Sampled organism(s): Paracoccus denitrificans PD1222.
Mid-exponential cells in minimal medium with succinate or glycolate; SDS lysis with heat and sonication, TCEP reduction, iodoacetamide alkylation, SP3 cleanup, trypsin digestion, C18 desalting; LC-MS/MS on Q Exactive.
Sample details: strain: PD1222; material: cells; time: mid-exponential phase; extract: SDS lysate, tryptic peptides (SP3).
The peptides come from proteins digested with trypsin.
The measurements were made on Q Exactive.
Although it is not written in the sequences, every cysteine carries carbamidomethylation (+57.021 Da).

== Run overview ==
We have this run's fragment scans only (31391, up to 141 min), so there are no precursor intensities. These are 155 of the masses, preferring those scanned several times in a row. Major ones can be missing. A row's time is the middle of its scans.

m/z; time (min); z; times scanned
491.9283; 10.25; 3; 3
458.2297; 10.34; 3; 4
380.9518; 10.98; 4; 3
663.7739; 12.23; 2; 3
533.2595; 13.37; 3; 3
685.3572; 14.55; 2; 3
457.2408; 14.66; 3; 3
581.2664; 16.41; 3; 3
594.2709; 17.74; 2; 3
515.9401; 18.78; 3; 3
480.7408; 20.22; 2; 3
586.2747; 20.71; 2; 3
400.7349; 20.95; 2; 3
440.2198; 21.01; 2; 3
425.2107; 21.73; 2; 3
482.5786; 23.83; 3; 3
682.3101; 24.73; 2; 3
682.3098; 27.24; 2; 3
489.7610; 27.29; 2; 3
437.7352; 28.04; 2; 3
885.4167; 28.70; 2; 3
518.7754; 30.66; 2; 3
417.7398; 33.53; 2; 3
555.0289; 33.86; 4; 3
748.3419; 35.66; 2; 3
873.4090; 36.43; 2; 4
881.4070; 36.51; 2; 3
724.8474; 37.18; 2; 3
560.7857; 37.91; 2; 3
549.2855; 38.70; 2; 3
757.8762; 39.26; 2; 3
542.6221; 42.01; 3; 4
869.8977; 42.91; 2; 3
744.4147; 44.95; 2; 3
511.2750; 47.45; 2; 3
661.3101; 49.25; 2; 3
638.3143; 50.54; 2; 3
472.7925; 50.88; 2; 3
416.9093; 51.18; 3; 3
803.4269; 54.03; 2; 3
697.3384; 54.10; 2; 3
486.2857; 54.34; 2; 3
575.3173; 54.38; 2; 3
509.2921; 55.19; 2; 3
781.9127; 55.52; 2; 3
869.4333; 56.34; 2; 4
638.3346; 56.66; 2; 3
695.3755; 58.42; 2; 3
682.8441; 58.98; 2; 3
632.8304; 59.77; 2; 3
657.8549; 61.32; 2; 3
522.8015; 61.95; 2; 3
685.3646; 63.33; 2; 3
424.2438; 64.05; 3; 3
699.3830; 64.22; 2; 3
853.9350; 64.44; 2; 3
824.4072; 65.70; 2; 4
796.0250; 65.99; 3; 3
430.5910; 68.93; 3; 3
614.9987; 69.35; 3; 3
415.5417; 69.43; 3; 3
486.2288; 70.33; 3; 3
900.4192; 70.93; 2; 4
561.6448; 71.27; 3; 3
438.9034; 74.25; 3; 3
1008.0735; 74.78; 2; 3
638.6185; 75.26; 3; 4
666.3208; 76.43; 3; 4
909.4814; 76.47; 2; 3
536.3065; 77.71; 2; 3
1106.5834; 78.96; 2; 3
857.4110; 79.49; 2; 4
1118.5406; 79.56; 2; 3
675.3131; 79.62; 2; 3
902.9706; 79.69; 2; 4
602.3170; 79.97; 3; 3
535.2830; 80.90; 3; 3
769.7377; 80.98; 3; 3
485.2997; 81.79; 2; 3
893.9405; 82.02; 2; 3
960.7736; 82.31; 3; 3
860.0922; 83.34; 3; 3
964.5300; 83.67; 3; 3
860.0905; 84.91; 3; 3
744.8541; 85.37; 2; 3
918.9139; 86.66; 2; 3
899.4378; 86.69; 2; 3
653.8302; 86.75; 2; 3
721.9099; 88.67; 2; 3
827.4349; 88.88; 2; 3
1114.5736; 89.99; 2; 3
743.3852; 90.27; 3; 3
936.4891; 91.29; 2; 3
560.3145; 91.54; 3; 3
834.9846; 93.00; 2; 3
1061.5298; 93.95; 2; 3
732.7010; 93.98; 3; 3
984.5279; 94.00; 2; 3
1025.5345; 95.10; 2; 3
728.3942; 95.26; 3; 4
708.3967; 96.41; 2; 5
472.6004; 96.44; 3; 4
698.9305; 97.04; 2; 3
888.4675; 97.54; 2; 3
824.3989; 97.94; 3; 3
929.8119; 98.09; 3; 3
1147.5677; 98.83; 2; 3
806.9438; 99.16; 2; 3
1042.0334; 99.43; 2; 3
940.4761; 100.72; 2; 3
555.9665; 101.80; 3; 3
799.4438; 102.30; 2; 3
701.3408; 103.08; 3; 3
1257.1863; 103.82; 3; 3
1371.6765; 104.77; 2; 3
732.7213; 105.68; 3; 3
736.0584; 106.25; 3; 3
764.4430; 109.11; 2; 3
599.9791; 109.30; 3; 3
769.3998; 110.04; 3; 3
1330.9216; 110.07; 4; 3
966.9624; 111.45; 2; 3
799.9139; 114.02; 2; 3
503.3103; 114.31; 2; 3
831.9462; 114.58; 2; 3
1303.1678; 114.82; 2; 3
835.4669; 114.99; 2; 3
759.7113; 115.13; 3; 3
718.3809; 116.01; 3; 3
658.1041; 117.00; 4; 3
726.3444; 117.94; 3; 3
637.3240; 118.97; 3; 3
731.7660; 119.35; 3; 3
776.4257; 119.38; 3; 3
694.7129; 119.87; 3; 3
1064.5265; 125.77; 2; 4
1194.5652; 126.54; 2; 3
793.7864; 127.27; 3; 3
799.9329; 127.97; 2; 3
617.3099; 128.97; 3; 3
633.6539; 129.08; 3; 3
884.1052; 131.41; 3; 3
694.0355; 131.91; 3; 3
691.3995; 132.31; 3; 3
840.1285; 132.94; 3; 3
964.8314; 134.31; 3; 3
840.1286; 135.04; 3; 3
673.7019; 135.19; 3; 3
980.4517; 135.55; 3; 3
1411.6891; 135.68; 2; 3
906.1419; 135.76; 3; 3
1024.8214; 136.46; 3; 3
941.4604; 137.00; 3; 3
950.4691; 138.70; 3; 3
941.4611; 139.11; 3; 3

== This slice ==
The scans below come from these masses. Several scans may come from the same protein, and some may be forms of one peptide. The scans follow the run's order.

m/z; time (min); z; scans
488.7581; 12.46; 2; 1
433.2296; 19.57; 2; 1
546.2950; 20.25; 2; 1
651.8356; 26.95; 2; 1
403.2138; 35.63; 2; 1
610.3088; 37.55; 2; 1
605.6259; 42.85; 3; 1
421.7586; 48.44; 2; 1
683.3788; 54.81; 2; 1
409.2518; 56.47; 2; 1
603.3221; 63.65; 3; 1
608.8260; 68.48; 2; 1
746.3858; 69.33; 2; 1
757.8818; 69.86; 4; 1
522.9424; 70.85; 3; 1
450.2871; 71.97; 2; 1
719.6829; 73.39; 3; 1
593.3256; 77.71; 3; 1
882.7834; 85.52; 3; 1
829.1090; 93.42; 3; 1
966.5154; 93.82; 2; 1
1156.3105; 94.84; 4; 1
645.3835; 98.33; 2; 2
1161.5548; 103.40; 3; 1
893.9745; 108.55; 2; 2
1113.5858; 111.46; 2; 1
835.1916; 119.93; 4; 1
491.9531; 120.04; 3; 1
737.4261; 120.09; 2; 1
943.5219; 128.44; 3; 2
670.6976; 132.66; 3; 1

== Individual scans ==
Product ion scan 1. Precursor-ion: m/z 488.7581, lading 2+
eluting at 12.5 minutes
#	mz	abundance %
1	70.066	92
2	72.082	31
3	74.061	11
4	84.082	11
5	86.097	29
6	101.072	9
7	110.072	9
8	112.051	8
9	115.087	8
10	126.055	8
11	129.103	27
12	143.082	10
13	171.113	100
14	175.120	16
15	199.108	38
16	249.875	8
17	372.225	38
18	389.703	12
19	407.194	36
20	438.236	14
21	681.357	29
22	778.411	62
Candidate: TPPPPDPQK, 0.99
From: DUF721 domain-containing protein (Pden_2096, A1B3U4)
Ion assignments:
70.066 → imm P
74.061 → a1
84.082 → imm K-NH3
101.072 → imm Q
129.103 → y1-H2O
171.113 → a2
199.108 → b2
372.225 → y3
407.194 → PPPD internal
438.236 → y8++
681.357 → y6
778.411 → y7

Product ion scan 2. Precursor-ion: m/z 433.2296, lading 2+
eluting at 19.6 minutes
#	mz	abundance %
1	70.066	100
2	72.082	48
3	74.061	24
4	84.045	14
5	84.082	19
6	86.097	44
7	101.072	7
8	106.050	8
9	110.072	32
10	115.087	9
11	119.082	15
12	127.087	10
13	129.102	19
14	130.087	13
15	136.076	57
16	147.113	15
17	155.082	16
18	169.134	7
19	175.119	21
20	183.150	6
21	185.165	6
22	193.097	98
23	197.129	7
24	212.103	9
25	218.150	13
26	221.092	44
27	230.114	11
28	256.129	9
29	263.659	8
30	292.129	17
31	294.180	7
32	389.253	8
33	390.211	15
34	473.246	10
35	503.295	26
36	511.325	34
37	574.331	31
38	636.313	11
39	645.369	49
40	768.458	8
Candidate: GYAALQSR, 0.99
From: Regulatory protein, IclR (Pden_0188, A1AYG0)
Ion assignments:
84.045 → imm Q-NH3
86.097 → imm L/I
101.072 → imm Q
136.076 → imm Y
175.119 → y1
193.097 → a2
221.092 → b2
292.129 → b3
390.211 → y3
503.295 → y4
574.331 → y5
645.369 → y6

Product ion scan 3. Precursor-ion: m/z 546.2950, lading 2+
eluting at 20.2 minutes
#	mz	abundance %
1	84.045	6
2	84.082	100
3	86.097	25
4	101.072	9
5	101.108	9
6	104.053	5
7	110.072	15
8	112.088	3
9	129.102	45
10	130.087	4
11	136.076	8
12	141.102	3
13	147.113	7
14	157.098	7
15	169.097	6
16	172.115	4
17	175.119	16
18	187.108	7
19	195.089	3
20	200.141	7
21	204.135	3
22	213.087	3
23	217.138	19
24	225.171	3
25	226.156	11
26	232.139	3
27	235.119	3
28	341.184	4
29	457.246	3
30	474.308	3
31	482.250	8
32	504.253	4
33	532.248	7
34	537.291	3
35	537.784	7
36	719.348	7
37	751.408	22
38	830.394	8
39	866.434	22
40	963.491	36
Candidate: KPDGGYVLSR, 0.99
From: L-aspartate oxidase (Pden_4431, A1BAF1)
Ion assignments:
84.082 → imm K-NH3
86.097 → imm L/I
101.108 → a1
112.088 → imm R-NH3
136.076 → imm Y
175.119 → y1
226.156 → b2
341.184 → b3
474.308 → y4
482.250 → y9++
537.291 → precursor-H2O++
537.784 → precursor-NH3++
751.408 → y7
866.434 → y8
963.491 → y9

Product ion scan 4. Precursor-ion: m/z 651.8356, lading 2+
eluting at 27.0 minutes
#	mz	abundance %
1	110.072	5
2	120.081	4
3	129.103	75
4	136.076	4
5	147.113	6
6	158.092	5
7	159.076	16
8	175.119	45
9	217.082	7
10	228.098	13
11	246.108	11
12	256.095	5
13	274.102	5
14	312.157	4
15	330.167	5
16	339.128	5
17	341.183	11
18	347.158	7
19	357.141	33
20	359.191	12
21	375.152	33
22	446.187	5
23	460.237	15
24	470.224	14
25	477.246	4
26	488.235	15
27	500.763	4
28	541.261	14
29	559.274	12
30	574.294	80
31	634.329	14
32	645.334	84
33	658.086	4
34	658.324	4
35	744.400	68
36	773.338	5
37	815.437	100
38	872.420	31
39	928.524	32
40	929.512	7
Candidate: TGSEIAVAPSASGR, 0.99
From: Regulatory protein, IclR (Pden_0188, A1AYG0)
Ion assignments:
158.092 → y1-NH3
159.076 → b2
175.119 → y1
217.082 → SE internal
228.098 → b3-H2O
246.108 → b3
256.095 → GSE-H2O internal
274.102 → GSE internal
312.157 → SEI-H2O internal
330.167 → SEI internal
347.158 → a4
357.141 → b4-H2O
375.152 → b4
470.224 → b5-H2O
477.246 → y5
488.235 → b5
541.261 → b6-H2O
559.274 → b6
574.294 → y6
645.334 → y7
744.400 → y8
815.437 → y9
928.524 → y10

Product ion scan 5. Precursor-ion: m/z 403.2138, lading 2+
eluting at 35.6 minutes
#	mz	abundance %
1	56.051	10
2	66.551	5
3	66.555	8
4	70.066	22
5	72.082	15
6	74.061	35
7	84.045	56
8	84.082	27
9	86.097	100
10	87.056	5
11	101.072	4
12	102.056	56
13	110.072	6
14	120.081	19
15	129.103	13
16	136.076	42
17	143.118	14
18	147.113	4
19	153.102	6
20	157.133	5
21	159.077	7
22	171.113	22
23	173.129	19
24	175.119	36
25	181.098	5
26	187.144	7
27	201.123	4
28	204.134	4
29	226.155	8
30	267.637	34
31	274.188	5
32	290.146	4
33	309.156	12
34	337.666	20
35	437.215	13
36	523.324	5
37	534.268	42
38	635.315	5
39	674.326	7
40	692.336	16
Candidate: LGTPFDR, 0.99
From: L-aspartate oxidase (Pden_4431, A1BAF1)
Ion assignments:
70.066 → imm P
74.061 → imm T
86.097 → imm L/I
120.081 → imm F
143.118 → a2
153.102 → b2-H2O
159.077 → GT internal
171.113 → b2
175.119 → y1
267.637 → y4++
290.146 → y2
309.156 → y5-H2O++
337.666 → y6-H2O++
437.215 → y3
534.268 → y4
635.315 → y5
674.326 → y6-H2O
692.336 → y6

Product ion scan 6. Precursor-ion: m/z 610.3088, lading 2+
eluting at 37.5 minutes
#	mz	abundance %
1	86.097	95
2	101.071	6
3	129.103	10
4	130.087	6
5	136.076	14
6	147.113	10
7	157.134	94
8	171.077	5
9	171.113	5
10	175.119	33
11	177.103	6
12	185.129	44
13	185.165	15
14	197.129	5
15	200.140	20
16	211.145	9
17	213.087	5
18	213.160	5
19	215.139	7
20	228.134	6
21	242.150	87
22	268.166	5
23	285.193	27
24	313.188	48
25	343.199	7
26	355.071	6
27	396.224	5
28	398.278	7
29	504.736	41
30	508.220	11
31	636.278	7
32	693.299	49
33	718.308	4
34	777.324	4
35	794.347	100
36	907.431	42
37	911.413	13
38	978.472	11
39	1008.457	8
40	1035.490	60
Candidate: ALGAITGQSMDR, 0.99
From: Uracil-xanthine permease (Pden_4693, A1BB60)
Ion assignments:
86.097 → imm L/I
101.071 → imm Q
157.134 → a2
171.113 → LG internal
175.119 → y1
185.129 → b2
197.129 → IT-H2O internal
215.139 → IT internal
242.150 → b3
285.193 → a4
313.188 → b4
343.199 → GAIT internal
508.220 → y4
636.278 → y5
693.299 → y6
777.324 → y7-NH3
794.347 → y7
907.431 → y8
978.472 → y9
1035.490 → y10

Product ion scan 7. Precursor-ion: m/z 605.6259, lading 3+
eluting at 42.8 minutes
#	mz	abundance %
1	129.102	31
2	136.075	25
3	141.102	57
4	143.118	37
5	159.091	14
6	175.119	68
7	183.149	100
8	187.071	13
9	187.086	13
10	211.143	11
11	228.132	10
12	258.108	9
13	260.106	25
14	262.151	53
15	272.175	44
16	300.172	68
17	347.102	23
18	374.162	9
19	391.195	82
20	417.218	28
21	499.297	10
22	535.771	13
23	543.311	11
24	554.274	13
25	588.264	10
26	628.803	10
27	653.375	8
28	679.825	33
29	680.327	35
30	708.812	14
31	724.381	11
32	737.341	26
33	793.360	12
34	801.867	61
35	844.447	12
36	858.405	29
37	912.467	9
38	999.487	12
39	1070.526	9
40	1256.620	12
Candidate: LWVCGEASSTGLHGANR, 0.99
From: L-aspartate oxidase (Pden_4431, A1BAF1)
Ion assignments:
159.091 → imm W
175.119 → y1
258.108 → GEA internal
272.175 → a2
300.172 → b2
347.102 → CGE internal
417.218 → y4
535.771 → y11++
554.274 → y5
628.803 → y13++
708.812 → y14++
724.381 → y7
912.467 → y9
999.487 → y10
1070.526 → y11
1256.620 → y13

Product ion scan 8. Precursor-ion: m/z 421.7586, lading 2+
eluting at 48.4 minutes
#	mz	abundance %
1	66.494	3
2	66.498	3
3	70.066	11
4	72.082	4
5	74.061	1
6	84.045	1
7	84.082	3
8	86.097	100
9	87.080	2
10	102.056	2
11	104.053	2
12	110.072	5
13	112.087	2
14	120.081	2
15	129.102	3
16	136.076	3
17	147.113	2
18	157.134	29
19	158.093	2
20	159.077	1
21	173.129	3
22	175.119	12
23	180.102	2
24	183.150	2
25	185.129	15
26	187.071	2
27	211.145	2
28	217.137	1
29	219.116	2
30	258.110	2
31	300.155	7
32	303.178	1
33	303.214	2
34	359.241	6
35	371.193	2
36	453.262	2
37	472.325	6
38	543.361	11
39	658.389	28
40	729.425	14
Candidate: LADALALR, 0.98
From: L-aspartate oxidase (Pden_4431, A1BAF1)
Ion assignments:
86.097 → imm L/I
112.087 → imm R-NH3
157.134 → a2
158.093 → y1-NH3
159.077 → AD-CO internal
175.119 → y1
185.129 → b2
187.071 → AD internal
258.110 → ADA internal
300.155 → b3
359.241 → y3
371.193 → b4
472.325 → y4
543.361 → y5
658.389 → y6
729.425 → y7

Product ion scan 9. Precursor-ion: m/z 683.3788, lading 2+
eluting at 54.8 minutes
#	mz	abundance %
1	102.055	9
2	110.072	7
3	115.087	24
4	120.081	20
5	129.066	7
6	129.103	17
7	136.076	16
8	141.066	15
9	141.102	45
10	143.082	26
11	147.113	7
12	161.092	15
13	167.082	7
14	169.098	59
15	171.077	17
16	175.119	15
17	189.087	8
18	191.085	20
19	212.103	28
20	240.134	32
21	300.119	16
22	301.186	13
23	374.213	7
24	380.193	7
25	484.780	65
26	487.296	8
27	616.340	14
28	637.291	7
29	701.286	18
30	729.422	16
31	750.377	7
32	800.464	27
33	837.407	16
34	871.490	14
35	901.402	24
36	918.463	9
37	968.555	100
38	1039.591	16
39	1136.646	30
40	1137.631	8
Candidate: GTAPAPAALEIGAAR, 0.99
From: DUF2332 domain-containing protein (Pden_1263, A1B1H4)
Ion assignments:
102.055 → imm E
115.087 → AA-CO internal
129.066 → GA internal
141.066 → b2-H2O
141.102 → AP-CO internal
143.082 → AA internal
169.098 → AP internal
175.119 → y1
212.103 → b3-H2O
240.134 → APA internal
374.213 → y4
380.193 → b5-H2O
484.780 → y10++
487.296 → y5
616.340 → y6
729.422 → y7
800.464 → y8
871.490 → y9
968.555 → y10
1039.591 → y11
1136.646 → y12

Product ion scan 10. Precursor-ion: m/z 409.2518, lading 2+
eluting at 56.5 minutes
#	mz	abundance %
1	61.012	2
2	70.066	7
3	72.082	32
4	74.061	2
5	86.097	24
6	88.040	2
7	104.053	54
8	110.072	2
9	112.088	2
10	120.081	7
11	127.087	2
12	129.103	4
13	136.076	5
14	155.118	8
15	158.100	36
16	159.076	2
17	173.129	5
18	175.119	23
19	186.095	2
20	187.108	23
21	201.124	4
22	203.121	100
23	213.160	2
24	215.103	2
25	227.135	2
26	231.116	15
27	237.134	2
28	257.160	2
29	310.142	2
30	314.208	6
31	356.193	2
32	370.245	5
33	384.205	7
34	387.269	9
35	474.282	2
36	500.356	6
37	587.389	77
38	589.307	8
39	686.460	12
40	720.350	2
Candidate: MVSILVR, 0.99
From: Regulatory protein, IclR (Pden_0188, A1AYG0)
Ion assignments:
72.082 → imm V
86.097 → imm L/I
104.053 → imm M
112.088 → imm R-NH3
173.129 → SI-CO internal
175.119 → y1
187.108 → VS internal
201.124 → SI internal
203.121 → a2
213.160 → LV internal
231.116 → b2
257.160 → y2-NH3
314.208 → SIL internal
370.245 → y3-NH3
387.269 → y3
500.356 → y4
587.389 → y5
686.460 → y6

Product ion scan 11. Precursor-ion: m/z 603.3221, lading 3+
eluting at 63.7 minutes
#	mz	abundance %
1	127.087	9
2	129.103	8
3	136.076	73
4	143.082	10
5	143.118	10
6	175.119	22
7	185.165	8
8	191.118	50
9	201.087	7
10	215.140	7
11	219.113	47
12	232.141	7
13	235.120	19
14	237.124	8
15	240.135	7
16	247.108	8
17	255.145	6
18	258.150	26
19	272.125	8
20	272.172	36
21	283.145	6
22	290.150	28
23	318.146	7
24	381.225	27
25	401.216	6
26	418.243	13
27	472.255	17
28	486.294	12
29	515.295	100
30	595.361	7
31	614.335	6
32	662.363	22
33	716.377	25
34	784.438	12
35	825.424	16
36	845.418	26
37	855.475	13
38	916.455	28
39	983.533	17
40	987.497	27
Candidate: LVYHTVAAQYFPAATR, 0.99
From: DUF2332 domain-containing protein (Pden_1263, A1B1H4)
Ion assignments:
136.076 → imm Y
143.082 → AA internal
175.119 → y1
185.165 → a2
240.135 → PAA internal
258.150 → y5++
401.216 → y4-NH3
418.243 → y4
515.295 → y5
614.335 → b5
662.363 → y6
784.438 → b7
825.424 → y7
855.475 → b8
983.533 → b9

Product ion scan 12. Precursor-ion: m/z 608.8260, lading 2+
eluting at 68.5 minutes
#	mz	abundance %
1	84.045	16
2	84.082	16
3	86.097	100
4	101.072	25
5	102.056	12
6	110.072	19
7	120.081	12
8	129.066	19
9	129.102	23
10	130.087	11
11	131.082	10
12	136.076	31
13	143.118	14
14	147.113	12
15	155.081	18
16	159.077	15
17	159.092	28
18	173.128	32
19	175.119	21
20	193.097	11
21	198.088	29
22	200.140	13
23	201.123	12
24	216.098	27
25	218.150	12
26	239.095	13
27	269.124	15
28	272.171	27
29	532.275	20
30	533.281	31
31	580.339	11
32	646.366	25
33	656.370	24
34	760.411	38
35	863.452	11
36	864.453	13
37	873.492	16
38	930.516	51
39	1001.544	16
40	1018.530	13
Candidate: GASAGLNLNFPR, 0.99
From: DUF2332 domain-containing protein (Pden_1263, A1B1H4)
Ion assignments:
86.097 → imm L/I
101.072 → a2
120.081 → imm F
129.066 → b2
131.082 → AS-CO internal
159.077 → AS internal
175.119 → y1
198.088 → b3-H2O
216.098 → b3
269.124 → b4-H2O
272.171 → y2
533.281 → y4
646.366 → y5
760.411 → y6
873.492 → y7
930.516 → y8
1001.544 → y9

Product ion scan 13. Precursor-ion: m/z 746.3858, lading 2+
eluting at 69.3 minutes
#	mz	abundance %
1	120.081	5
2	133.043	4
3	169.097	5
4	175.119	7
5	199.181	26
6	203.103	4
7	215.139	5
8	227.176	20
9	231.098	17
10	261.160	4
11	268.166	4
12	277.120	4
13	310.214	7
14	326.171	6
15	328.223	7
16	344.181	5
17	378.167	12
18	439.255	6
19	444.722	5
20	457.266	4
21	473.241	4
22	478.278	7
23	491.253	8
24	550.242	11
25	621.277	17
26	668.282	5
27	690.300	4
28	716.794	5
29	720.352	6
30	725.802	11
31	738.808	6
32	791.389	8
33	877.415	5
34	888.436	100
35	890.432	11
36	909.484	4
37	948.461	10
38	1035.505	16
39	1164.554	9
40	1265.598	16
Candidate: ILTEFPAVAGACSR, 0.99
From: L-aspartate oxidase (Pden_4431, A1BAF1)
Ion assignments:
120.081 → imm F
133.043 → imm C(cam)
169.097 → PA internal
175.119 → y1
199.181 → a2
203.103 → TE-CO internal
215.139 → LT internal
227.176 → b2
231.098 → TE internal
268.166 → PAV internal
277.120 → EF internal
310.214 → b3-H2O
326.171 → LTE-H2O internal
328.223 → b3
344.181 → LTE internal
378.167 → TEF internal
439.255 → b4-H2O
444.722 → y9++
457.266 → b4
491.253 → LTEF internal
550.242 → y5
621.277 → y6
720.352 → y7
791.389 → y8
888.436 → y9
1035.505 → y10
1164.554 → y11
1265.598 → y12

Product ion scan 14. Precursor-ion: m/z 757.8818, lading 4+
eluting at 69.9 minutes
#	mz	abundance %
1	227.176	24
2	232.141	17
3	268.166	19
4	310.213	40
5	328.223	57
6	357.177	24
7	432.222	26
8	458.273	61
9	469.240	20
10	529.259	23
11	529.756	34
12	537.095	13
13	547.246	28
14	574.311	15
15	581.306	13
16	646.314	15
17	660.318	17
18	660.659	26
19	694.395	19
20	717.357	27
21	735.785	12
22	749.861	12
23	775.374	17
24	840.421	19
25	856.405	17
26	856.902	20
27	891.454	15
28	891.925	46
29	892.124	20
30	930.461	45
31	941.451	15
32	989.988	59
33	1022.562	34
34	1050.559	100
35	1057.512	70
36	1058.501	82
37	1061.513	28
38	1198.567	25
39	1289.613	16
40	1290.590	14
Candidate: AGIDPTREPIPVAAAAHYHMGGVAVDAEGR, 0.99
From: L-aspartate oxidase (Pden_4431, A1BAF1)
Ion assignments:
232.141 → y2
268.166 → PVA internal
310.213 → IPV internal
357.177 → b4
432.222 → y4
469.240 → b9++
547.246 → y5
574.311 → b11++
581.306 → PTREP internal
646.314 → y6
660.318 → y20+++
717.357 → y7
749.861 → y14++
840.421 → b8
856.405 → y17++
856.902 → y17++ isotope
891.454 → y26+++
891.925 → y18++
930.461 → y10
941.451 → y19++
989.988 → y20++
1022.562 → a10
1050.559 → b10
1061.513 → y11
1198.567 → y12

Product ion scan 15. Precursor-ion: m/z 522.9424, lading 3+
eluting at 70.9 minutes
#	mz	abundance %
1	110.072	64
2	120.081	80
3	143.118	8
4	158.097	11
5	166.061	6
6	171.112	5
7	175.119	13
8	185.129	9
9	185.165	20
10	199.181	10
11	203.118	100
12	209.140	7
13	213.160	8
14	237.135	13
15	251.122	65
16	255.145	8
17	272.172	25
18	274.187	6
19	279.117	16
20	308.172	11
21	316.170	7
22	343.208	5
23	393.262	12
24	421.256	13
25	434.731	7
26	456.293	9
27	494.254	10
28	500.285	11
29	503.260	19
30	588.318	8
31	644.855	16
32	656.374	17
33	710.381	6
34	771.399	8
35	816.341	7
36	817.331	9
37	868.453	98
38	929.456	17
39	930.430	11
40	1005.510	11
Candidate: FMLAVHPDAELAPR, 0.99
From: L-aspartate oxidase (Pden_4431, A1BAF1)
Ion assignments:
110.072 → imm H
120.081 → imm F
143.118 → AV-CO internal
171.112 → AV internal
175.119 → y1
185.129 → LA internal
209.140 → VH-CO internal
237.135 → VH internal
251.122 → a2
255.145 → y2-NH3
272.172 → y2
279.117 → b2
308.172 → AVH internal
316.170 → MLA internal
343.208 → y3
421.256 → LAVH internal
434.731 → y8++
456.293 → y4
494.254 → y9-H2O++
503.260 → y9++
588.318 → y11++
644.855 → y12++
656.374 → y6
710.381 → y13++
771.399 → y7
868.453 → y8
1005.510 → y9

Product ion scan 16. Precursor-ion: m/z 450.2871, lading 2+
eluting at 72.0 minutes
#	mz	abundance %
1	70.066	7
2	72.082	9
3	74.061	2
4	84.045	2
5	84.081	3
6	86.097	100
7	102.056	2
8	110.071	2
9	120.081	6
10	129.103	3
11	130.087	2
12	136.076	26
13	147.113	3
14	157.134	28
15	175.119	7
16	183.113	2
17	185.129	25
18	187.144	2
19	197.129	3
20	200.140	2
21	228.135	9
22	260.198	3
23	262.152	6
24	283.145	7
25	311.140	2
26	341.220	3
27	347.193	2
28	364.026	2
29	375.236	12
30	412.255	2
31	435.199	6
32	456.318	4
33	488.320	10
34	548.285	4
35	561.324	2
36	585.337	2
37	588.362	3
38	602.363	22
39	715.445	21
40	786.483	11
Candidate: LALNILSR, 0.99
From: DUF721 domain-containing protein (Pden_2096, A1B3U4)
Ion assignments:
86.097 → imm L/I
157.134 → a2
175.119 → y1
185.129 → b2
200.140 → LN-CO internal
228.135 → LN internal
262.152 → y2
341.220 → LNI internal
375.236 → y3
412.255 → b4
488.320 → y4
585.337 → y5-NH3
602.363 → y5
715.445 → y6
786.483 → y7
Likely also present: RYDLLETLAEK [z=3] - y1 147.113, y3 347.193, b3 435.199, b4 548.285, y5 561.324

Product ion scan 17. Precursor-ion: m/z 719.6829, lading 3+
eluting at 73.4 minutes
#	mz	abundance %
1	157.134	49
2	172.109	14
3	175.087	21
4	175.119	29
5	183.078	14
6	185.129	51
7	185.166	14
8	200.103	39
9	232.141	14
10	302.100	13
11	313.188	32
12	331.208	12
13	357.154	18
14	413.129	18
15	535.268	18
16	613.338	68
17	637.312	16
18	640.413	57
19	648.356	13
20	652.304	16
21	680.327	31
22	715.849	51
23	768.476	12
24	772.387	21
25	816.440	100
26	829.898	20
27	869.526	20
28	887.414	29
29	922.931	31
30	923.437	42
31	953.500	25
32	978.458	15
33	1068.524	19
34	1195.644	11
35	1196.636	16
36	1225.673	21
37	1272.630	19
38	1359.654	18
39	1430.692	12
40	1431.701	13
Candidate: IAQADDIASGFDHPALSAAMR, 0.99
From: DUF721 domain-containing protein (Pden_2096, A1B3U4)
Ion assignments:
157.134 → a2
172.109 → AQ-CO internal
175.119 → y1
185.129 → b2
200.103 → AQ internal
302.100 → ADD internal
313.188 → b3
535.268 → y5
648.356 → y6
680.327 → y13++
715.849 → y14++
772.387 → y15++
816.440 → y8
829.898 → y16++
887.414 → y17++
922.931 → y18++
923.437 → y18++ isotope
953.500 → y9
978.458 → y19-NH3++
1068.524 → y10
1272.630 → y12
1359.654 → y13
1430.692 → y14
1431.701 → y14 isotope

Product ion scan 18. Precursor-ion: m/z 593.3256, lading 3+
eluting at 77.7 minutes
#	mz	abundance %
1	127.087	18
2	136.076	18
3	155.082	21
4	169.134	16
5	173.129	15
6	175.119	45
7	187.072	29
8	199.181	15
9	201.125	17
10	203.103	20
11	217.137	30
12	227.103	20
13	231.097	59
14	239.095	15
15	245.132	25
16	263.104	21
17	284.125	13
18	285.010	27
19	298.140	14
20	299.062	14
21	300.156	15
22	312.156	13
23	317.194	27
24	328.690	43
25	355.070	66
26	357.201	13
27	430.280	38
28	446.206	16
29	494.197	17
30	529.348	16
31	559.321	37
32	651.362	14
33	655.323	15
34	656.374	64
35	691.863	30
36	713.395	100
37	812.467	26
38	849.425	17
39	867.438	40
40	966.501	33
Candidate: LLTHWSEVVGPELAAR, 0.99
From: DUF721 domain-containing protein (Pden_2096, A1B3U4)
Ion assignments:
127.087 → GP-CO internal
155.082 → GP internal
175.119 → y1
199.181 → a2
227.103 → PE internal
284.125 → GPE internal
317.194 → y3
328.690 → y6++
357.201 → y7++
430.280 → y4
559.321 → y5
651.362 → b5
656.374 → y6
713.395 → y7
812.467 → y8
849.425 → b7-H2O
867.438 → b7
966.501 → b8

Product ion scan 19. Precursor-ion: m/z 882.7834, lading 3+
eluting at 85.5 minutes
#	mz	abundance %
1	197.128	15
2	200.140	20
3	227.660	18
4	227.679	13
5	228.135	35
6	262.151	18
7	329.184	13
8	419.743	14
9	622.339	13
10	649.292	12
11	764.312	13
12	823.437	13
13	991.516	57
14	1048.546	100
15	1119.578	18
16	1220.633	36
Candidate: NLTSQSPEALAGSAVTAGPAYATIEAR, 0.90
From: Transcriptional regulator, GntR family (Pden_4672, A1BB39)
Ion assignments:
200.140 → a2
228.135 → b2
329.184 → b3
823.437 → y7
991.516 → y9
1048.546 → y10
1119.578 → y11
1220.633 → y12

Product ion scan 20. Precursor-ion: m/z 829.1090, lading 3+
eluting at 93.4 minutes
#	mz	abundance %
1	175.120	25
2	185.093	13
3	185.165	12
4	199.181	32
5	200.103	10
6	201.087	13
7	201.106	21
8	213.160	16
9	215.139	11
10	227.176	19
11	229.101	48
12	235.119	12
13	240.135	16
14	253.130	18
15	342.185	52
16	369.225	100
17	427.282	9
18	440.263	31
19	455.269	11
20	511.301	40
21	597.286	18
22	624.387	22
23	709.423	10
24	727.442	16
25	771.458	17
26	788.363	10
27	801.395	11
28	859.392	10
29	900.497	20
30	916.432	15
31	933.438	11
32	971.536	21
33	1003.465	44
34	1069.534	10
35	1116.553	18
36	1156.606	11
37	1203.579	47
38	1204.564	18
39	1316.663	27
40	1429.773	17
Candidate: IVLTQTAPTGFAEGQAEFIAAPPR, 0.90
From: DUF721 domain-containing protein (Pden_2096, A1B3U4)
Ion assignments:
175.120 → y1
185.165 → a2
213.160 → b2
240.135 → AAP internal
369.225 → y3
440.263 → y4
511.301 → y5
624.387 → y6
709.423 → b7-H2O
727.442 → b7
771.458 → y7
900.497 → y8
971.536 → y9
1156.606 → y11

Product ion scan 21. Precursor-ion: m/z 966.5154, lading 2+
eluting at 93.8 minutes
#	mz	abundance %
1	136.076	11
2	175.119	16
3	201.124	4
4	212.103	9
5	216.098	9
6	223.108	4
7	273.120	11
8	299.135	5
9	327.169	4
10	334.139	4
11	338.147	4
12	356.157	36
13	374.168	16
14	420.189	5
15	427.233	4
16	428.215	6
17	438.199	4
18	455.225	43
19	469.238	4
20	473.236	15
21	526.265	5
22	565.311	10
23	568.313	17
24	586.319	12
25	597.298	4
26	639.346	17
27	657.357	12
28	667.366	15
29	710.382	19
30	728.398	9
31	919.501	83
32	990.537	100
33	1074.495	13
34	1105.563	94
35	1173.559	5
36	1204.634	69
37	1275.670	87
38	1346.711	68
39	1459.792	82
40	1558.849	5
Candidate: GSQTVLAAVDAPSGLGFSVR, 0.99
From: Regulatory protein, IclR (Pden_0188, A1AYG0)
Ion assignments:
175.119 → y1
201.124 → TV internal
216.098 → SQ internal
273.120 → b3
356.157 → b4-H2O
374.168 → b4
455.225 → b5-H2O
473.236 → b5
565.311 → y5
568.313 → b6-H2O
586.319 → b6
639.346 → b7-H2O
657.357 → b7
710.382 → b8-H2O
728.398 → b8
919.501 → y9
990.537 → y10
1105.563 → y11
1204.634 → y12
1275.670 → y13
1346.711 → y14
1459.792 → y15
1558.849 → y16

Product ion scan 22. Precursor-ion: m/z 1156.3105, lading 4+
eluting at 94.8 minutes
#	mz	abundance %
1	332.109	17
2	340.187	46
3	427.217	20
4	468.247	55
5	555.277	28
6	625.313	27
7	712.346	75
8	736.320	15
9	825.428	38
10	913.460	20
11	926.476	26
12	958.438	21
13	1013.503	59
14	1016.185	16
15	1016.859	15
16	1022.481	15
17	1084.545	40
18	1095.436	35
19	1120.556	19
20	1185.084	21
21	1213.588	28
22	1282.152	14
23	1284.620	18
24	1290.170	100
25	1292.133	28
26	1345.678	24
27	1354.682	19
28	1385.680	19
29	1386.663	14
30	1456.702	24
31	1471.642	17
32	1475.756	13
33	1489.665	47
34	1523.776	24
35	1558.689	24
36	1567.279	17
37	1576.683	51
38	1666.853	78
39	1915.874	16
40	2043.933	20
Candidate: SDEPEAQGHSGPPTVSPLEQPIETGTEGKPIATAEASTLSTAMFR, 0.90
Ion assignments:
332.109 → b3
340.187 → PLE internal
427.217 → SPLE internal
468.247 → PLEQ internal
625.313 → y5
712.346 → y6
736.320 → b15-H2O++
825.428 → y7
926.476 → y8
958.438 → b19++
1013.503 → y9
1016.185 → y29+++
1022.481 → b20++
1084.545 → y10
1095.436 → b11
1120.556 → y22++
1185.084 → y23++
1213.588 → y11
1284.620 → y12
1290.170 → y25++
1345.678 → y26-NH3++
1385.680 → y13
1456.702 → y14
1471.642 → b15-H2O
1489.665 → b15
1523.776 → y29++
1558.689 → b16-H2O
1567.279 → y30++
1576.683 → b16
1666.853 → y16
1915.874 → b19
2043.933 → b20

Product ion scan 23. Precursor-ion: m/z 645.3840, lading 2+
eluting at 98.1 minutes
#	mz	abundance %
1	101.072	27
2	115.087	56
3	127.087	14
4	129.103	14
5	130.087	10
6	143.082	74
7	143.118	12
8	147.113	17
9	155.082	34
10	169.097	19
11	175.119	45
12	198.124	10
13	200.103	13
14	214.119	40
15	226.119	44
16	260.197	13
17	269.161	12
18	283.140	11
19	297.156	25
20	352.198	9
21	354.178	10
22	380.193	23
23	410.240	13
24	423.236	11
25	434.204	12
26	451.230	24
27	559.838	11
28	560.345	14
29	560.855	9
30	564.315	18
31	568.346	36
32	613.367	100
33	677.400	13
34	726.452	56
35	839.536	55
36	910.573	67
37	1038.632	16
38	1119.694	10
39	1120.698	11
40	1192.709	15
Candidate: PGPQALLPILDR, 0.90
From: FAD assembly factor SdhE (Pden_0937, A1B0K4)
Ion assignments:
101.072 → imm Q
127.087 → a2
155.082 → b2
175.119 → y1
198.124 → PQ-CO internal
200.103 → QA internal
226.119 → PQ internal
283.140 → GPQ internal
297.156 → PQA internal
352.198 → a4
354.178 → GPQA internal
380.193 → b4
410.240 → PQAL internal
423.236 → a5
434.204 → b5-NH3
451.230 → b5
559.838 → y10-NH3++
560.345 → y10-NH3++ isotope
564.315 → b6
568.346 → y10++
613.367 → y5
677.400 → b7
726.452 → y6
839.536 → y7
910.573 → y8
1038.632 → y9
1192.709 → y11

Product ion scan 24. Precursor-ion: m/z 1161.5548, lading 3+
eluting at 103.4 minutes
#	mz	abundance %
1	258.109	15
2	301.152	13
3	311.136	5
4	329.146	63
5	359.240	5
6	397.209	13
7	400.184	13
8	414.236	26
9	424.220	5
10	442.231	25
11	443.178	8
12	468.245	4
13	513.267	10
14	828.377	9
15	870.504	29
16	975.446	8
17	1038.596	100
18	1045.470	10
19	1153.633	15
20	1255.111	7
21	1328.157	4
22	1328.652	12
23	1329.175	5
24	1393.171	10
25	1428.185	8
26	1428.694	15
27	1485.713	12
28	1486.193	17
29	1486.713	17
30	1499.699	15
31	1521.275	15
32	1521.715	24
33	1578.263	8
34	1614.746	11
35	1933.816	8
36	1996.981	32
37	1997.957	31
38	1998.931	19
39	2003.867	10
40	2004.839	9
Candidate: AGAEIADAEFVQFHPTAIDCGEDPAPLATEALR, 0.90
From: L-aspartate oxidase (Pden_4431, A1BAF1)
Ion assignments:
258.109 → GAE internal
301.152 → a4
311.136 → b4-H2O
329.146 → b4
359.240 → y3
414.236 → a5
424.220 → b5-H2O
442.231 → b5
513.267 → b6
828.377 → b9
870.504 → y8
975.446 → b10
1038.596 → y10
1153.633 → y11
1328.157 → y24++
1328.652 → y24++ isotope
1428.185 → y26++
1428.694 → y26++ isotope
1485.713 → y27++
1486.713 → b14
1499.699 → y14
1614.746 → y15
1996.981 → y19

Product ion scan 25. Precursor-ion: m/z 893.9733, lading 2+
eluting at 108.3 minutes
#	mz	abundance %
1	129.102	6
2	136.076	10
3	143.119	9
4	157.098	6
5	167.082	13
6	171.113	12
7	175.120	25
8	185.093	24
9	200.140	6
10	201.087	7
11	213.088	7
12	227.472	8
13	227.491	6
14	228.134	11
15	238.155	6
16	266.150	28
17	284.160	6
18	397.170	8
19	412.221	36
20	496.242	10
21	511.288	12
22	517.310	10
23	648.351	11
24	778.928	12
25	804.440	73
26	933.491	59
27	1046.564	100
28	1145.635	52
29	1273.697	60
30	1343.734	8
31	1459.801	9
Candidate: ETPSVQVLEGVMATGLR, 0.99
From: L-aspartate oxidase (Pden_4431, A1BAF1)
Ion assignments:
129.102 → GV-CO internal
143.119 → GL-CO internal
157.098 → GV internal
167.082 → PS-H2O internal
171.113 → GL internal
175.120 → y1
185.093 → PS internal
200.140 → VQ-CO internal
213.088 → b2-H2O
228.134 → VQ internal
266.150 → PSV-H2O internal
284.160 → PSV internal
397.170 → b4-H2O
412.221 → PSVQ internal
496.242 → b5-H2O
511.288 → PSVQV internal
517.310 → y5
648.351 → y6
778.928 → y15++
804.440 → y8
933.491 → y9
1046.564 → y10
1145.635 → y11
1273.697 → y12
1459.801 → y14

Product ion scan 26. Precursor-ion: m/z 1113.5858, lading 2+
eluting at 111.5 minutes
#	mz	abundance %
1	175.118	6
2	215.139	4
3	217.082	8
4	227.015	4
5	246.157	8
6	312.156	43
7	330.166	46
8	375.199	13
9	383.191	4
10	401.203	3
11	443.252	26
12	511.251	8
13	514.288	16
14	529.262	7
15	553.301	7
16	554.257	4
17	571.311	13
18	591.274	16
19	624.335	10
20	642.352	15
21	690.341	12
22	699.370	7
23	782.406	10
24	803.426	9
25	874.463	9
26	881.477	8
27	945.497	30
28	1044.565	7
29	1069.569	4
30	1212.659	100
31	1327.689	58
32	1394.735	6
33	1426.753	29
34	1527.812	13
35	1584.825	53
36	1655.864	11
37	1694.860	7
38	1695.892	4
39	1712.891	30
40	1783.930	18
Candidate: DTLLAGAGTVDPAVAALVTDEAR, 0.99
From: L-aspartate oxidase (Pden_4431, A1BAF1)
Ion assignments:
175.118 → y1
215.139 → TL internal
217.082 → b2
246.157 → y2
312.156 → b3-H2O
330.166 → b3
375.199 → y3
383.191 → VDPA internal
443.252 → b4
514.288 → b5
553.301 → b6-H2O
571.311 → b6
591.274 → y5
624.335 → b7-H2O
642.352 → b7
690.341 → y6
699.370 → b8
782.406 → b9-H2O
803.426 → y7
874.463 → y8
881.477 → b10-H2O
945.497 → y9
1044.565 → y10
1212.659 → y12
1327.689 → y13
1426.753 → y14
1527.812 → y15
1584.825 → y16
1655.864 → y17
1694.860 → y18-H2O
1712.891 → y18
1783.930 → y19

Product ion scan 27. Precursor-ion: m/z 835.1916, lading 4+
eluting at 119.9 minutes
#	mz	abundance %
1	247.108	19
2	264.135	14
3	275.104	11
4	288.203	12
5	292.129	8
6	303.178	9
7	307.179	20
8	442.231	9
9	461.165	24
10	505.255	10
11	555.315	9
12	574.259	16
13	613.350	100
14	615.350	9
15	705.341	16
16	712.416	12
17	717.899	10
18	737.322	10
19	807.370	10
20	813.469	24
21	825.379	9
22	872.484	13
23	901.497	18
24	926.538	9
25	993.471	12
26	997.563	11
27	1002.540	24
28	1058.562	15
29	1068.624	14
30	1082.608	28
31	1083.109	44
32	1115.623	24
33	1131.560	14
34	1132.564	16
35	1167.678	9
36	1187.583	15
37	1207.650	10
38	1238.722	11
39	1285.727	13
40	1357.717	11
Candidate: QYEGLYAVSYPILDVNHHAVAALTVPMLPR, 0.90
From: Regulatory protein, IclR (Pden_0188, A1AYG0)
Ion assignments:
264.135 → a2
275.104 → b2-NH3
292.129 → b2
307.179 → y5++
442.231 → LDVN internal
461.165 → b4-NH3
574.259 → b5-NH3
613.350 → y5
712.416 → y6
737.322 → b6-NH3
807.370 → b7-H2O
813.469 → y7
825.379 → b7
993.471 → b9-H2O
1068.624 → y10
1082.608 → y20++
1083.109 → y20++ isotope
1207.650 → y22++
1238.722 → y12

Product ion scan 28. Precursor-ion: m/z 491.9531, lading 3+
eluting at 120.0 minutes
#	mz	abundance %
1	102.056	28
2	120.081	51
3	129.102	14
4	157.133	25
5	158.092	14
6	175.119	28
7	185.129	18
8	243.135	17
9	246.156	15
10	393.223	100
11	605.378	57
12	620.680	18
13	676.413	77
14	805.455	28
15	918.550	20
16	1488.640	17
Candidate: LASNGLLEALVFAR, 0.99
From: L-aspartate oxidase (Pden_4431, A1BAF1)
Ion assignments:
102.056 → imm E
120.081 → imm F
157.133 → a2
158.092 → y1-NH3
175.119 → y1
185.129 → b2
243.135 → LE internal
246.156 → y2
393.223 → y3
605.378 → y5
676.413 → y6
805.455 → y7
918.550 → y8

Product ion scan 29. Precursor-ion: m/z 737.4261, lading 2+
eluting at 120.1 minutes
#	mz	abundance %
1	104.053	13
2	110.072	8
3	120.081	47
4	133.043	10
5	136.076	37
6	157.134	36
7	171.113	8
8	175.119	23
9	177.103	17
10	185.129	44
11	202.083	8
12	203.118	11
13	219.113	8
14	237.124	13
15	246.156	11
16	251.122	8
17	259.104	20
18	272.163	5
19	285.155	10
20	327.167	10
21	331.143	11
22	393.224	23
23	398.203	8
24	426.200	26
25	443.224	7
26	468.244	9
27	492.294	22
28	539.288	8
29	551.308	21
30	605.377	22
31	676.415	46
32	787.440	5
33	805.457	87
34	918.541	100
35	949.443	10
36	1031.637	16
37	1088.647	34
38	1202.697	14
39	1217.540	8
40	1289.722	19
The same neutral mass as scan 28, at another charge and at about the same time. Recurring here: scan 28's b2, y1, y2, y3, y5, y6, y7 and y8.
Candidate: LASNGLLEALVFAR, 0.99
From: L-aspartate oxidase (Pden_4431, A1BAF1)
Ion assignments:
120.081 → imm F
157.134 → a2
171.113 → GL internal
175.119 → y1
185.129 → b2
202.083 → SN internal
219.113 → FA internal
246.156 → y2
259.104 → SNG internal
272.163 → b3
285.155 → NGL internal
393.224 → y3
426.200 → b5-NH3
443.224 → b5
492.294 → y4
539.288 → b6-NH3
605.377 → y5
676.415 → y6
787.440 → y7-H2O
805.457 → y7
918.541 → y8
1088.647 → y10
1202.697 → y11
1289.722 → y12

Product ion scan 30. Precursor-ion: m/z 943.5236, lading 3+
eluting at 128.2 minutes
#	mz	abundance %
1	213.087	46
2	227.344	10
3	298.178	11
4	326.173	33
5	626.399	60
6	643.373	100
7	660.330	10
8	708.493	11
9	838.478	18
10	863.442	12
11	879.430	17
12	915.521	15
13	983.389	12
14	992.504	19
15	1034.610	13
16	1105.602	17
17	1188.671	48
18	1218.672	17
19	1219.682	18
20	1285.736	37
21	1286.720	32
Candidate: LGPAQDAPEILLPDLPPGPVPDPALVAR, 0.90
From: L-aspartate oxidase (Pden_4431, A1BAF1)
Ion assignments:
213.087 → PD internal
326.173 → LPD internal
626.399 → y6
643.373 → y13++
838.478 → y8
879.430 → b9
992.504 → b10
1034.610 → y10
1105.602 → b11
1188.671 → y12
1218.672 → b12
1219.682 → b12 isotope
1285.736 → y13

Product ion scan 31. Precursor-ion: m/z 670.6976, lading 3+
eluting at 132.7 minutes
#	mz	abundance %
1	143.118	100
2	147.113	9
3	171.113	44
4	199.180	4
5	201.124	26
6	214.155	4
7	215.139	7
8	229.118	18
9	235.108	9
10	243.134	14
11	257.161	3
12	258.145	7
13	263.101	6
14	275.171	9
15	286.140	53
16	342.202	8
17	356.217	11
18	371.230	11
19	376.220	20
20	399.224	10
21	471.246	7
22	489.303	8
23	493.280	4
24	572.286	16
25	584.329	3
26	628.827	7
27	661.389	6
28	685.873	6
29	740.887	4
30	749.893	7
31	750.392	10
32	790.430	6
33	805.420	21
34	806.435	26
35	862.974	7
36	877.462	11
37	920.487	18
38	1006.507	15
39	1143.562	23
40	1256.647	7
Candidate: GLDILELLHESETALTQK, 0.99
From: Regulatory protein, IclR (Pden_0188, A1AYG0)
Ion assignments:
143.118 → a2
147.113 → y1
171.113 → b2
201.124 → LD-CO internal
215.139 → LT internal
229.118 → LD internal
243.134 → LE internal
257.161 → y2-H2O
258.145 → a3
275.171 → y2
286.140 → b3
342.202 → LDI internal
356.217 → ILE internal
371.230 → a4
376.220 → y3
399.224 → b4
471.246 → DILE internal
489.303 → y4
493.280 → ELLH internal
572.286 → y10++
628.827 → y11++
661.389 → y6
740.887 → y13-H2O++
749.893 → y13++
750.392 → y13++ isotope
790.430 → y7
806.435 → y14++
862.974 → y15++
877.462 → y8
920.487 → y16++
1006.507 → y9
1143.562 → y10
1256.647 → y11

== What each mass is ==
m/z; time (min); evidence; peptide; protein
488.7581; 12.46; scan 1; TPPPPDPQK; DUF721 domain-containing protein (A1B3U4)
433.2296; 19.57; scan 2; GYAALQSR; Regulatory protein, IclR (A1AYG0)
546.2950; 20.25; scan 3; KPDGGYVLSR; L-aspartate oxidase (A1BAF1)
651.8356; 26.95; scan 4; TGSEIAVAPSASGR; Regulatory protein, IclR (A1AYG0)
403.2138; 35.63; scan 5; LGTPFDR; L-aspartate oxidase (A1BAF1)
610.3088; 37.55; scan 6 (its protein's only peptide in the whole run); ALGAITGQSMDR; Uracil-xanthine permease (A1BB60) (rests on one peptide)
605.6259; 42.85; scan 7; LWVCGEASSTGLHGANR; L-aspartate oxidase (A1BAF1)
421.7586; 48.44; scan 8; LADALALR; L-aspartate oxidase (A1BAF1)
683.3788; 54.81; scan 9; GTAPAPAALEIGAAR; DUF2332 domain-containing protein (A1B1H4)
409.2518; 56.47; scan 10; MVSILVR; Regulatory protein, IclR (A1AYG0)
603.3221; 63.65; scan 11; LVYHTVAAQYFPAATR; DUF2332 domain-containing protein (A1B1H4)
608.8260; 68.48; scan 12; GASAGLNLNFPR; DUF2332 domain-containing protein (A1B1H4)
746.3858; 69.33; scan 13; ILTEFPAVAGACSR; L-aspartate oxidase (A1BAF1)
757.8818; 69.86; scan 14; AGIDPTREPIPVAAAAHYHMGGVAVDAEGR; L-aspartate oxidase (A1BAF1)
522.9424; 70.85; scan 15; FMLAVHPDAELAPR; L-aspartate oxidase (A1BAF1)
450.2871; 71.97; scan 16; LALNILSR; DUF721 domain-containing protein (A1B3U4)
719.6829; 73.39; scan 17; IAQADDIASGFDHPALSAAMR; DUF721 domain-containing protein (A1B3U4)
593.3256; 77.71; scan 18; LLTHWSEVVGPELAAR; DUF721 domain-containing protein (A1B3U4)
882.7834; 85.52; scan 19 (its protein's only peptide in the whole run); NLTSQSPEALAGSAVTAGPAYATIEAR; Transcriptional regulator, GntR family (A1BB39) (rests on one peptide)
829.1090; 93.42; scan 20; IVLTQTAPTGFAEGQAEFIAAPPR; DUF721 domain-containing protein (A1B3U4)
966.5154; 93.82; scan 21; GSQTVLAAVDAPSGLGFSVR; Regulatory protein, IclR (A1AYG0)
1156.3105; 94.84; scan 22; SDEPEAQGHSGPPTVSPLEQPIETGTEGKPIATAEASTLSTAMFR; -
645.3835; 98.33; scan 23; PGPQALLPILDR; FAD assembly factor SdhE (A1B0K4)
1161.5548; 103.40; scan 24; AGAEIADAEFVQFHPTAIDCGEDPAPLATEALR; L-aspartate oxidase (A1BAF1)
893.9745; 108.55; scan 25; ETPSVQVLEGVMATGLR; L-aspartate oxidase (A1BAF1)
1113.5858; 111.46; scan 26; DTLLAGAGTVDPAVAALVTDEAR; L-aspartate oxidase (A1BAF1)
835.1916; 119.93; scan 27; QYEGLYAVSYPILDVNHHAVAALTVPMLPR; Regulatory protein, IclR (A1AYG0)
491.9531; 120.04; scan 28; LASNGLLEALVFAR; L-aspartate oxidase (A1BAF1)
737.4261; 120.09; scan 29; LASNGLLEALVFAR; L-aspartate oxidase (A1BAF1)
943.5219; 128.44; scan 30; LGPAQDAPEILLPDLPPGPVPDPALVAR; L-aspartate oxidase (A1BAF1)
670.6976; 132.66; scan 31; GLDILELLHESETALTQK; Regulatory protein, IclR (A1AYG0)

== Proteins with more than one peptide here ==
- Scans 1, 16, 17, 18 and 20: 5 peptides of DUF721 domain-containing protein (Pden_2096, A1B3U4). These scans cover residues 42-57, 108-161 and 163-170 of its 180 residues.
- Scans 2, 4, 10, 21, 27 and 31: 6 peptides of Regulatory protein, IclR (Pden_0188, A1AYG0). These scans cover residues 36-53, 69-75, 132-165 and 206-243 of its 271 residues.
- Scans 3, 5, 7, 8, 13, 14, 15, 24, 25, 26, 28, 29 and 30: 12 peptides of L-aspartate oxidase (Pden_4431, A1BAF1). These scans cover residues 67-89, 98-114, 145-161, 221-253, 267-280, 309-352, 358-388, 398-425 and 506-513 of its 521 residues.
- Scans 9, 11 and 12: 3 peptides of DUF2332 domain-containing protein (Pden_1263, A1B1H4). These scans cover residues 147-158, 187-201 and 268-283 of its 350 residues.